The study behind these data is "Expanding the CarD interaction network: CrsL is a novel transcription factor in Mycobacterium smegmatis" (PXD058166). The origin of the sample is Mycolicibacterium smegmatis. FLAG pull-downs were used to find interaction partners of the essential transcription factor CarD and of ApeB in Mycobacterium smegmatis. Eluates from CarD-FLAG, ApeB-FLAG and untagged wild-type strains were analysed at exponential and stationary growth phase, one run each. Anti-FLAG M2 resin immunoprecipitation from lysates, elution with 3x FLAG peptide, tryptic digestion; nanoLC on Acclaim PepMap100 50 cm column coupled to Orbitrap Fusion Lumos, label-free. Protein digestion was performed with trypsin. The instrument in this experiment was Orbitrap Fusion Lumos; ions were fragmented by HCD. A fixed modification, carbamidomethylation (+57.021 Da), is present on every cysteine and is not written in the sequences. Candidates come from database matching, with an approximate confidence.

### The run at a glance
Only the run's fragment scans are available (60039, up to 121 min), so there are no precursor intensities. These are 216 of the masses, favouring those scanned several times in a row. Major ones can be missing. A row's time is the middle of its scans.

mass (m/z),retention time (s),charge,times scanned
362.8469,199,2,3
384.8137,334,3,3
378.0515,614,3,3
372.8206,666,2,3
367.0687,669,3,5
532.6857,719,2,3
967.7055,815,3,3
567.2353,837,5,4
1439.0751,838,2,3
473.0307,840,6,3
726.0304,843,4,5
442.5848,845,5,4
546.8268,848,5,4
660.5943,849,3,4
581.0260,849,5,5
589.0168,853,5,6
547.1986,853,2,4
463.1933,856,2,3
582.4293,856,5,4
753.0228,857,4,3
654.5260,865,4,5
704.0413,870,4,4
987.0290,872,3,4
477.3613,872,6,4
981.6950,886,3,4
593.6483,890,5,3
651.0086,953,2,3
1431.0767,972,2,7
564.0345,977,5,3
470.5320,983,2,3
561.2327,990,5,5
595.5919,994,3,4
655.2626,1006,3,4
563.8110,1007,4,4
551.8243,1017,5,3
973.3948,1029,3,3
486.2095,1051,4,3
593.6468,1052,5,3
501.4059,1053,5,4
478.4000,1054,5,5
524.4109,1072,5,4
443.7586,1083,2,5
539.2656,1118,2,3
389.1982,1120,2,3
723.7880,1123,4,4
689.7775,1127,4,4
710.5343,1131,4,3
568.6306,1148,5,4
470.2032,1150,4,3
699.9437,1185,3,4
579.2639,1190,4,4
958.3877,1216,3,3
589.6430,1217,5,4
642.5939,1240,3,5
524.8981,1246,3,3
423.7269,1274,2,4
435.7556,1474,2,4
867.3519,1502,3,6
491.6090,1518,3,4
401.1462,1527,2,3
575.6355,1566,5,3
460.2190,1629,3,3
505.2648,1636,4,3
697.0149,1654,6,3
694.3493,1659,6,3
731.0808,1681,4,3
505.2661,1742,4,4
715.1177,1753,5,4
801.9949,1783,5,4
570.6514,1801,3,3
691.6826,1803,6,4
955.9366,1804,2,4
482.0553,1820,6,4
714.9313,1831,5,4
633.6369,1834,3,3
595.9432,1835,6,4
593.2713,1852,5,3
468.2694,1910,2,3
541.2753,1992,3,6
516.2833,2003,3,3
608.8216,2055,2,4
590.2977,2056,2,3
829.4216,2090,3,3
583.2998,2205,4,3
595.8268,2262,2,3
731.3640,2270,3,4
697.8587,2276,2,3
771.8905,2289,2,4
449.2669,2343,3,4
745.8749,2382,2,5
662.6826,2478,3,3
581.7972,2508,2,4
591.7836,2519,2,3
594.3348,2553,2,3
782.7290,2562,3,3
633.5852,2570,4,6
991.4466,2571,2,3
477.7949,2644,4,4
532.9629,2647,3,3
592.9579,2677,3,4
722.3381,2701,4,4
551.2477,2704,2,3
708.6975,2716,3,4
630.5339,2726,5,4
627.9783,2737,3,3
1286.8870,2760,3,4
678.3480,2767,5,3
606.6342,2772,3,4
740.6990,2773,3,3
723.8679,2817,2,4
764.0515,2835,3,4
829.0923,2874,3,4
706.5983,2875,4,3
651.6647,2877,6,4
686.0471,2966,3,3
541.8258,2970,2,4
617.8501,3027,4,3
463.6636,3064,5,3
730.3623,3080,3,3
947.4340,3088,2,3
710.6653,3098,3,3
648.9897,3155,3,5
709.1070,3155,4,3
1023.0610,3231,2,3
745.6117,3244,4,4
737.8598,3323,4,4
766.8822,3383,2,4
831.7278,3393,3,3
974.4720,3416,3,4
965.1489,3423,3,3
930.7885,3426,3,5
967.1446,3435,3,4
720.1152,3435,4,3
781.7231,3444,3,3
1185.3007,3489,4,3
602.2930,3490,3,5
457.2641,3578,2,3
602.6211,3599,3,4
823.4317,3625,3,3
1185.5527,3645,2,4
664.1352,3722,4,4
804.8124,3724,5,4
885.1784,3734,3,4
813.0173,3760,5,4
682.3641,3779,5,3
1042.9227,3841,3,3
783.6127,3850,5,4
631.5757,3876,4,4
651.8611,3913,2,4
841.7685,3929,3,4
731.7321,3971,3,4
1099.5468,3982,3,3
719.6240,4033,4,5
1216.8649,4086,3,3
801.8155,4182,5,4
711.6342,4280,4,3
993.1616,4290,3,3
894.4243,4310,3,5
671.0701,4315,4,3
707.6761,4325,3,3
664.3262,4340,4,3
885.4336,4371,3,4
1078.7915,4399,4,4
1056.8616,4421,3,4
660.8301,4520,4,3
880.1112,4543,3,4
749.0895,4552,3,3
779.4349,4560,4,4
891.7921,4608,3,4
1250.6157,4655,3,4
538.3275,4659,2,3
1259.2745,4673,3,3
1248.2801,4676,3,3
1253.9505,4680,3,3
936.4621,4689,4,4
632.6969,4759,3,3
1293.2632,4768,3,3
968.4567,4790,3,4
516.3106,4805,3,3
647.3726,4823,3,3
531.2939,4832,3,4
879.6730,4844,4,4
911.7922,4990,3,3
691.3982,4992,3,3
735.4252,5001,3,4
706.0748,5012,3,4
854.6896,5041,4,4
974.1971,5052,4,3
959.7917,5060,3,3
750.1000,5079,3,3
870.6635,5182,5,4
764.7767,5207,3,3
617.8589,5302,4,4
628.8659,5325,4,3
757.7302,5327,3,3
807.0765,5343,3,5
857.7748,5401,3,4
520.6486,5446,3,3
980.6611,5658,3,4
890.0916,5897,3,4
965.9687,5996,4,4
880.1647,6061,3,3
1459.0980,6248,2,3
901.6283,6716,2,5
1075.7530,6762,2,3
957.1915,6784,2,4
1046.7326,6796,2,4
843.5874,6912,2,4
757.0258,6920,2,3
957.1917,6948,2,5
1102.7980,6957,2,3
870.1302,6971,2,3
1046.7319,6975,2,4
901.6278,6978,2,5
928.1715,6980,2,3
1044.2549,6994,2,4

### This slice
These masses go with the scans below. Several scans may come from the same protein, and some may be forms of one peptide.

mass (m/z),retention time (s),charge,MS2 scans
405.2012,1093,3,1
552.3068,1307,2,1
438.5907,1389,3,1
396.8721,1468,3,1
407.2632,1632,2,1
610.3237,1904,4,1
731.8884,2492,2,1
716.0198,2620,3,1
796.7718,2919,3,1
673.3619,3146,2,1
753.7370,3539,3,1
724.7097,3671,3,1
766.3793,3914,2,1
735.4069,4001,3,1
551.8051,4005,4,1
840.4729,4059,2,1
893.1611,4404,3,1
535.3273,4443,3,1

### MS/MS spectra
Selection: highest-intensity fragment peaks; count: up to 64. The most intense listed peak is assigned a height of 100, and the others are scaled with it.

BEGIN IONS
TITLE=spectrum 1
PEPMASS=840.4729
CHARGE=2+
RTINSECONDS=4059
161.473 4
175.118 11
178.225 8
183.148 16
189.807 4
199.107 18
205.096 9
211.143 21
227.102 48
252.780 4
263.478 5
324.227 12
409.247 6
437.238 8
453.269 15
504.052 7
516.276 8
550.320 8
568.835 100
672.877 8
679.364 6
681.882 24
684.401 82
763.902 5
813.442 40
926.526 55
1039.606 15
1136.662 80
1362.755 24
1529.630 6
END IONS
Identified fragments:
- y1+, 175.118
- y6+, 684.401
- y7+, 813.442
- y8+, 926.526
- y9+, 1039.606
- y10+, 1136.662
- y10++, 568.835
- y12+, 1362.755
- y12++, 681.882
- b2+, 205.096
- y12-H2O++, 672.877
- int. IP-CO, 183.148
- int. PE-CO, 199.107
- int. IP, 211.143
- int. PE, 227.102
- int. PLL, 324.227
- int. IPEP, 437.238
- int. EPLL, 453.269
- int. PEPLL, 550.320
- int. PEPLLE, 679.364
Top hit: FGIPEPLLEPLAVER
Estimated confidence: 99%

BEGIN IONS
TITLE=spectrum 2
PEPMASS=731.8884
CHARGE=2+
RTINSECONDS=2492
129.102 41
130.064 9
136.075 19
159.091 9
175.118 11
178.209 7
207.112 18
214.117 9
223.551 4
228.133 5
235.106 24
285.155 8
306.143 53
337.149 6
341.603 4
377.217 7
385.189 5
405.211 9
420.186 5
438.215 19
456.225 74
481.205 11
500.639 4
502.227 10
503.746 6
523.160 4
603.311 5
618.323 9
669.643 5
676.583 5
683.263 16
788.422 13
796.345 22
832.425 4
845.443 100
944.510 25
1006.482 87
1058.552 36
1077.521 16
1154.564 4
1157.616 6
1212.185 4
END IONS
Identified fragments:
- y1+, 175.118
- y7+, 788.422
- y8+, 845.443
- y9+, 944.510
- y10+, 1058.552
- y11+, 1157.616
- b2+, 235.106
- b3+, 306.143
- b4+, 405.211
- b6+, 618.323
- b5-NH3+, 502.227
- a2+, 207.112
- a4+, 377.217
- int. VN, 214.117
- int. NL, 228.133
- int. AVN, 285.155
Top hit: SFAVNVGGTENLVR
Estimated confidence: 99%

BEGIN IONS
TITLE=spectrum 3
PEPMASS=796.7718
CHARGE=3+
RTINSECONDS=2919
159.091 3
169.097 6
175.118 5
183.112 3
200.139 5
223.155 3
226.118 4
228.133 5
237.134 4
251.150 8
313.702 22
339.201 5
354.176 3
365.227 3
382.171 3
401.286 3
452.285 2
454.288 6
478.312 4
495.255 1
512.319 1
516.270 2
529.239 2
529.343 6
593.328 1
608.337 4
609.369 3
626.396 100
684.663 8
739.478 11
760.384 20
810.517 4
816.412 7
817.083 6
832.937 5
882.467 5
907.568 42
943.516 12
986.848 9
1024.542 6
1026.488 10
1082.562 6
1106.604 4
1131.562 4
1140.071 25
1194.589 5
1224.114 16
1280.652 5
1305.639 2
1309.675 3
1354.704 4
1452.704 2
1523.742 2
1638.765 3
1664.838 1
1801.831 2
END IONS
Identified fragments:
- y1+, 175.118
- y9+, 943.516
- y12+, 1309.675
- y16++, 832.937
- y17++, 882.467
- y20++, 1024.542
- b2+, 228.133
- b5-NH3+, 495.255
- b6-NH3+, 608.337
- a2+, 200.139
Top hit: QVIGNLVANAVQHTPETAGITVR
Estimated confidence: 90%

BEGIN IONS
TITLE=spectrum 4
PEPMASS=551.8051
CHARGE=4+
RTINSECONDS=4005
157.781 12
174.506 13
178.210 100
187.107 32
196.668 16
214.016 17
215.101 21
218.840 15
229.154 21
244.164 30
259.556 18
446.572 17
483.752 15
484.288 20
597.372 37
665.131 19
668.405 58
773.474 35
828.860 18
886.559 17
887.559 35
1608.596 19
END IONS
Identified fragments:
- y2+, 244.164
- y9++, 483.752
- b4+, 484.288
- b5+, 597.372
- b6+, 668.405
Top hit: RVDLLALATDAVHDAQSIAPK
Estimated confidence: 90%

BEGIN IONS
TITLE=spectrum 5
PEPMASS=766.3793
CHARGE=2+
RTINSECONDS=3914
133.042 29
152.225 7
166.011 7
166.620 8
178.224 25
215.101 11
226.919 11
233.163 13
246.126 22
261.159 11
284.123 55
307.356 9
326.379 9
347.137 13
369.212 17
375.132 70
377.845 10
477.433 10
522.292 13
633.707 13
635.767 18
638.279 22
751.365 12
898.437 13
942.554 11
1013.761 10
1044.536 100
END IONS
Identified fragments:
- y4+, 522.292
- y8+, 1044.536
- b2+, 215.101
- b3+, 375.132
- a3+, 347.137
- int. PYYVD, 638.279
- int. PYYVDL, 751.365
- imm(C(cam)), 133.042
Top hit: VDCLPYYVDLFK
Estimated confidence: 80%

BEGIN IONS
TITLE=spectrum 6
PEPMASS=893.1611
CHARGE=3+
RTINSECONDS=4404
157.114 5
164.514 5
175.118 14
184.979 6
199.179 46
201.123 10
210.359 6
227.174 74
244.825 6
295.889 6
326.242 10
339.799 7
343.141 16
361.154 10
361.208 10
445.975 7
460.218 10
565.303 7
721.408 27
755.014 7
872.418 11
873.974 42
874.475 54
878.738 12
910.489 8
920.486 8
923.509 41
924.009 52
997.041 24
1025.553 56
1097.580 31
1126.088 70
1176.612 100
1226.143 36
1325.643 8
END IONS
Identified fragments:
- y1+, 175.118
- y5+, 565.303
- y6+, 721.408
- y6++, 361.208
- y16++, 873.974
- y17++, 923.509
- y18++, 997.041
- y19++, 1025.553
- y21++, 1097.580
- y22++, 1126.088
- y23++, 1176.612
- y24++, 1226.143
- b2+, 227.174
- b3+, 326.242
- a2+, 199.179
- int. VT, 201.123
- y16++ M+1, 874.475
- y17++ M+1, 924.009
Top hit: ILVTGGSGFVGANLVTELLDRGYAVR
Estimated confidence: 90%

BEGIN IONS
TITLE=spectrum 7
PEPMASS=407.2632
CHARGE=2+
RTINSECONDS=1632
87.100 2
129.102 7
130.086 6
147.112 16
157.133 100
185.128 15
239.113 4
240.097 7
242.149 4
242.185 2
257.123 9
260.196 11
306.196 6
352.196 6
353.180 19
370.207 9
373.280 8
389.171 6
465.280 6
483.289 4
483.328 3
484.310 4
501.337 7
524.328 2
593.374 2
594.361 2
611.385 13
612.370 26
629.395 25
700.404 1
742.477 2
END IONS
Identified fragments:
- y1+, 147.112
- y2+, 260.196
- y3+, 373.280
- y4+, 501.337
- y5+, 629.395
- y6+, 742.477
- b2+, 185.128
- y1-H2O+, 129.102
- y1-NH3+, 130.086
- y2-H2O+, 242.185
- y4-H2O+, 483.328
- y4-NH3+, 484.310
- y5-NH3+, 612.370
- a2+, 157.133
- int. IQ, 242.149
- int. QQ, 257.123
- int. IQQ, 370.207
- int. IQQL, 483.289
Top hit: AIQQLLK
Estimated confidence: 99%

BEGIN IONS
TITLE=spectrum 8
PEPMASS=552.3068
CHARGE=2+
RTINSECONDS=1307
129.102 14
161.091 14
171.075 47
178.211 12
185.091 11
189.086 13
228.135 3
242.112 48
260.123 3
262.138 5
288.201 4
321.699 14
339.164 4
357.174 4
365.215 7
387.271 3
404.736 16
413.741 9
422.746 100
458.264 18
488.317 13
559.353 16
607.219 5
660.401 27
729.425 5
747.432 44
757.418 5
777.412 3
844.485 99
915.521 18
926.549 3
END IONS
Identified fragments:
- y2+, 288.201
- y3+, 387.271
- y4+, 488.317
- y5+, 559.353
- y6+, 660.401
- y7+, 747.432
- y8+, 844.485
- y8++, 422.746
- y9+, 915.521
- y9++, 458.264
- b2+, 189.086
- b3+, 260.123
- b4+, 357.174
- y6-H2O++, 321.699
- y7-H2O+, 729.425
- y7-H2O++, 365.215
- y8-H2O++, 413.741
- b2-H2O+, 171.075
- b3-H2O+, 242.112
- b4-H2O+, 339.164
- a2+, 161.091
- int. PS, 185.091
Top hit: TSAPSTATVLR
Estimated confidence: 99%

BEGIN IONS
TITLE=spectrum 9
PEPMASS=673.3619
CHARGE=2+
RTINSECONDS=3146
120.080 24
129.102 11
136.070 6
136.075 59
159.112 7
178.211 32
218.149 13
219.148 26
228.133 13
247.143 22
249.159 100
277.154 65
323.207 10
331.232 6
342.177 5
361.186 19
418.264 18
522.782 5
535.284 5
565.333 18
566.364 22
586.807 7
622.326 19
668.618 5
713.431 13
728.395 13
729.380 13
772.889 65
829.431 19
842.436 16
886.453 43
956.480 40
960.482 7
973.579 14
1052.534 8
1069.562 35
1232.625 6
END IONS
Identified fragments:
- y2+, 218.149
- y3+, 331.232
- y4+, 418.264
- y5+, 565.333
- y6+, 728.395
- y7+, 842.436
- y8+, 956.480
- y9+, 1069.562
- y9++, 535.284
- y10+, 1232.625
- b2+, 277.154
- y1-H2O+, 129.102
- y9-NH3+, 1052.534
- a2+, 249.159
- int. LN, 228.133
- int. LNN, 342.177
- imm(F), 120.080
- imm(Y), 136.075
Top hit: LYLNNYFSIAK
Estimated confidence: 99%

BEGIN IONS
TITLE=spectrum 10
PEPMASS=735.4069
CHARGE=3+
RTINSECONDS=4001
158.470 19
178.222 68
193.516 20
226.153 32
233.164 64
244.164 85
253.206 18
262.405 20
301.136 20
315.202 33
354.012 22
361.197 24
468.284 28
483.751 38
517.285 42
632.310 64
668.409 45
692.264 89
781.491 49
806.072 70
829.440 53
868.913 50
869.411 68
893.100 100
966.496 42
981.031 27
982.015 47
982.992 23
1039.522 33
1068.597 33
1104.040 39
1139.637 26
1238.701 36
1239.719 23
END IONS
Same neutral mass as scan 4, at another charge and at about the same time. The peaks in common include scan 4's b6+, y2+ and y9++.
Identified fragments:
- y2+, 244.164
- y3+, 315.202
- y8+, 829.440
- y9+, 966.496
- y9++, 483.751
- b6+, 668.409
- b7+, 781.491
- b10+, 1068.597
- b11+, 1139.637
- b12+, 1238.701
- b19++, 981.031
- y2-H2O+, 226.153
- b9-H2O++, 468.284
Top hit: RVDLLALATDAVHDAQSIAPK
Estimated confidence: 90%

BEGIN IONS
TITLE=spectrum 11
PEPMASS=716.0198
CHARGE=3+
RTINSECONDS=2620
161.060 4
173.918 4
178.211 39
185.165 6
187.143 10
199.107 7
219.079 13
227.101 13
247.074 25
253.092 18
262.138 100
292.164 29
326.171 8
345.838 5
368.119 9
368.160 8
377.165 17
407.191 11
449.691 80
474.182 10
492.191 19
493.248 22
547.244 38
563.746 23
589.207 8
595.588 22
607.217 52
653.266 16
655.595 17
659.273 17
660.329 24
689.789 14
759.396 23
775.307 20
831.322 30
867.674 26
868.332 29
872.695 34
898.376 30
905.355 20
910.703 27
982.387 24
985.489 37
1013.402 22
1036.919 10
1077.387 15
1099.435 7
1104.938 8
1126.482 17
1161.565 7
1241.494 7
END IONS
Identified fragments:
- y5+, 547.244
- y6+, 660.329
- y7+, 759.396
- y9+, 985.489
- y9++, 493.248
- b11+, 1161.565
Top hit: VKMEVFDGPGTPEVLGDEAR
Estimated confidence: 60%

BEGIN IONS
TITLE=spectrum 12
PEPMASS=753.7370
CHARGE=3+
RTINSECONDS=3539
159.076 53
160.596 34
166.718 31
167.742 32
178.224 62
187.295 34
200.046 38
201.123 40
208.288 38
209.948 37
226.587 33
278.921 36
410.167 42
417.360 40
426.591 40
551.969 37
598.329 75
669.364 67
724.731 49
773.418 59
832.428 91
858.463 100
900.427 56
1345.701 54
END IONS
Identified fragments:
- y6+, 598.329
- y7+, 669.364
- y8+, 832.428
- y13+, 1345.701
- y15++, 773.418
- y17++, 858.463
- b2+, 159.076
- int. LS, 201.123
Top hit: ASGGTGLGLSIVDSLVYAHGGTVK
Estimated confidence: 90%

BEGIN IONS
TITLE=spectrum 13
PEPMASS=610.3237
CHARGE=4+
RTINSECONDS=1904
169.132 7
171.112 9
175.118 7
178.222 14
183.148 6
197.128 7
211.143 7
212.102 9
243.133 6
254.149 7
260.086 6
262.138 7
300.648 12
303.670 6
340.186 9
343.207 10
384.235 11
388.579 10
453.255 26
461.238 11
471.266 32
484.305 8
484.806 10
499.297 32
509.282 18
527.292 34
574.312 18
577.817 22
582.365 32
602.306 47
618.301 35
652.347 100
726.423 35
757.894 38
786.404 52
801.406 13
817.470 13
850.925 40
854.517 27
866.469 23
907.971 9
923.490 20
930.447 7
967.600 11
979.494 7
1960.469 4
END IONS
Identified fragments:
- y1+, 175.118
- y8+, 979.494
- y11++, 652.347
- y13++, 757.894
- y14++, 786.404
- y15++, 850.925
- b5+, 527.292
- b8+, 866.469
- b9+, 923.490
- b5-H2O+, 509.282
- b6-H2O++, 303.670
- a5+, 499.297
- int. PL-CO, 183.148
- int. PL, 211.143
- int. PN, 212.102
- int. LE, 243.133
- int. PLE, 340.186
Top hit: RAPTTPLEGPNPARPPSNFYVR via the M+1 peak
Estimated confidence: 90%

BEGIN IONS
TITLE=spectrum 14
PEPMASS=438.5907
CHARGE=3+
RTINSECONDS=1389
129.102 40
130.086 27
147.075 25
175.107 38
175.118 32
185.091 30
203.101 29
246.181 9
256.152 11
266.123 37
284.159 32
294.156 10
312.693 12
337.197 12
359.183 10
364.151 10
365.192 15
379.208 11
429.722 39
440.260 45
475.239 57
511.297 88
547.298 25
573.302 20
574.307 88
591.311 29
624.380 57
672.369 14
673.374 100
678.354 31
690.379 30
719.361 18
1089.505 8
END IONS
Identified fragments:
- y2+, 246.181
- y4+, 440.260
- y5+, 511.297
- y5++, 256.152
- y6+, 624.380
- y6++, 312.693
- b5+, 591.311
- b6+, 690.379
- y1-H2O+, 129.102
- y1-NH3+, 130.086
- b5-H2O+, 573.302
- b6-H2O+, 672.369
- int. AGH, 266.123
- int. GHV, 294.156
- int. FES, 364.151
- int. AGHV, 365.192
- int. LAGH, 379.208
Top hit: KVFESVLAGHVK
Estimated confidence: 90%

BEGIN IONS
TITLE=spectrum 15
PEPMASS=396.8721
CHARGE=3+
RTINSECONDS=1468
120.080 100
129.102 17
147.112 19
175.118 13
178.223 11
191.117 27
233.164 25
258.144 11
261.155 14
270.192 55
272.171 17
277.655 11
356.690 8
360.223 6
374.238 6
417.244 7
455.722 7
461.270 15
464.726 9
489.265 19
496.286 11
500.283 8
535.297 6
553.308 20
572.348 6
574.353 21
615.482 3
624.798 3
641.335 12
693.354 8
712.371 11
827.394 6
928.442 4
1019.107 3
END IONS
Identified fragments:
- y1+, 175.118
- y3+, 417.244
- y4++, 277.655
- y5+, 641.335
- y6+, 712.371
- y6++, 356.690
- y7+, 827.394
- y8+, 928.442
- y8++, 464.726
- b2+, 261.155
- y2-H2O+, 270.192
- y8-H2O++, 455.722
- a2+, 233.164
- imm(F), 120.080
Top hit: FITDASHELR
Estimated confidence: 99%

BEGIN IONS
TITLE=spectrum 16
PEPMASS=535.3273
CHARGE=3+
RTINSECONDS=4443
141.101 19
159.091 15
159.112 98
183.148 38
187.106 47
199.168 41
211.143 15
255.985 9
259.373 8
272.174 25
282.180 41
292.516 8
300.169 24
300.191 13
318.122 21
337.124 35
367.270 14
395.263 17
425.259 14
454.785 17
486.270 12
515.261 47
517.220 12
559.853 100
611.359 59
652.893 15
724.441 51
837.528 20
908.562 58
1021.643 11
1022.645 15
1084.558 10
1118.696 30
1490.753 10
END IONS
Identified fragments:
- y3+, 425.259
- y5+, 611.359
- y6+, 724.441
- y7+, 837.528
- y8+, 908.562
- y8++, 454.785
- y9+, 1021.643
- y10+, 1118.696
- y10++, 559.853
- y11++, 652.893
- b2+, 187.106
- b3+, 300.191
- b4+, 486.270
- b3-H2O+, 282.180
- a2+, 159.112
- int. PI-CO, 183.148
- int. PI, 211.143
- int. LW-CO, 272.174
- int. LW, 300.169
- int. PIAI, 395.263
- imm(W), 159.091
Top hit: SVLWPIAILSVIHR
Estimated confidence: 99%

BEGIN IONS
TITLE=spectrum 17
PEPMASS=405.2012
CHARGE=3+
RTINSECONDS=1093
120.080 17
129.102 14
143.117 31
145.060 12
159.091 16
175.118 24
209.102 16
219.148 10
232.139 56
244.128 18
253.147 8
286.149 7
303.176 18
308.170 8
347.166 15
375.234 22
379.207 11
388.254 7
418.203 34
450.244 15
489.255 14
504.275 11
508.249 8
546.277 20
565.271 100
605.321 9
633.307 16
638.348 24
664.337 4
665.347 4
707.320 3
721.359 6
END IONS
Identified fragments:
- y1+, 175.118
- y2+, 303.176
- y3+, 489.255
- y4+, 546.277
- y5+, 633.307
- b3+, 308.170
- b4+, 379.207
- b5+, 450.244
- y2-NH3+, 286.149
- b8-H2O+, 707.320
- a2+, 143.117
- imm(W), 159.091
Top hit: AVHAAMSGWQR
Estimated confidence: 99%
Another precursor seems to contribute: SGVFADGR (2+, m/z 404.70): b2+ 145.060, y2+ 232.139, b3+ 244.128, y3+ 347.166, y4+ 418.203, y5+ 565.271, y6+ 664.337, y7+ 721.359

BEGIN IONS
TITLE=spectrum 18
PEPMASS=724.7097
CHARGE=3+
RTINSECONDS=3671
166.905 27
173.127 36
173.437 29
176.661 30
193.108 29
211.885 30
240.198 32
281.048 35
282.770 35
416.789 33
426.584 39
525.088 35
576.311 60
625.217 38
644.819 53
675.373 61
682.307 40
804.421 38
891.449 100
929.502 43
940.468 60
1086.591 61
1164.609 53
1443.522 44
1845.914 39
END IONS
Identified fragments:
- y5+, 576.311
- y6+, 675.373
- y7+, 804.421
- y8+, 891.449
- b10+, 940.468
Top hit: GPNGELTTVAIDLSEVQSSVR
Estimated confidence: 90%

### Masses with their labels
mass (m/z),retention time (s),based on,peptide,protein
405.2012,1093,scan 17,AVHAAMSGWQR,3-beta hydroxysteroid dehydrogenase/isomerase family protein (A0R2T6)
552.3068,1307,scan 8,TSAPSTATVLR,aftC
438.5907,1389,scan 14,KVFESVLAGHVK,3-beta hydroxysteroid dehydrogenase/isomerase family protein (A0R2T6)
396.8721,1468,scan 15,FITDASHELR,phoR
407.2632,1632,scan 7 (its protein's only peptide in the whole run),AIQQLLK,DUF4878 domain-containing protein (I7FZZ3) (rests on one peptide)
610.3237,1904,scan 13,RAPTTPLEGPNPARPPSNFYVR via the M+1 peak,phoR
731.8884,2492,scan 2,SFAVNVGGTENLVR,3-beta hydroxysteroid dehydrogenase/isomerase family protein (A0R2T6)
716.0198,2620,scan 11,VKMEVFDGPGTPEVLGDEAR (uncertain),"phoR, if the peptide is right"
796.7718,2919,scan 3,QVIGNLVANAVQHTPETAGITVR,phoR
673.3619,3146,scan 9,LYLNNYFSIAK,3-beta hydroxysteroid dehydrogenase/isomerase family protein (A0R2T6)
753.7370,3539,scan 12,ASGGTGLGLSIVDSLVYAHGGTVK,phoR
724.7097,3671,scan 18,GPNGELTTVAIDLSEVQSSVR,phoR
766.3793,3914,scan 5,VDCLPYYVDLFK (uncertain),"3-beta hydroxysteroid dehydrogenase/isomerase family protein (A0R2T6), if the peptide is right"
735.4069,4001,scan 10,RVDLLALATDAVHDAQSIAPK,phoR
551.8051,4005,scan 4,RVDLLALATDAVHDAQSIAPK,phoR
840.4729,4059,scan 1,FGIPEPLLEPLAVER,3-beta hydroxysteroid dehydrogenase/isomerase family protein (A0R2T6)
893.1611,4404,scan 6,ILVTGGSGFVGANLVTELLDRGYAVR,3-beta hydroxysteroid dehydrogenase/isomerase family protein (A0R2T6)
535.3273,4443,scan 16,SVLWPIAILSVIHR,aftC

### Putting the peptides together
- Scans 1, 2, 6, 9, 14 and 17: 6 peptides of 3-beta hydroxysteroid dehydrogenase/isomerase family protein (MSMEG_5228, A0R2T6). These scans cover residues 11-36, 97-110, 193-204, 278-288 and 293-318 of its 356 residues. Scan 5 may belong here too.
- Scans 3, 4, 10, 12, 13, 15 and 18: 6 peptides of histidine kinase (phoR, I7G934). These scans cover residues 66-87, 138-158, 256-265, 323-343, 368-390 and 431-454 of its 479 residues. Scan 11 may belong here too.
- Scans 8 and 16: 2 peptides of Alpha-(1->3)-arabinofuranosyltransferase (aftC, A0QW28). These scans cover residues 24-48 of its 430 residues.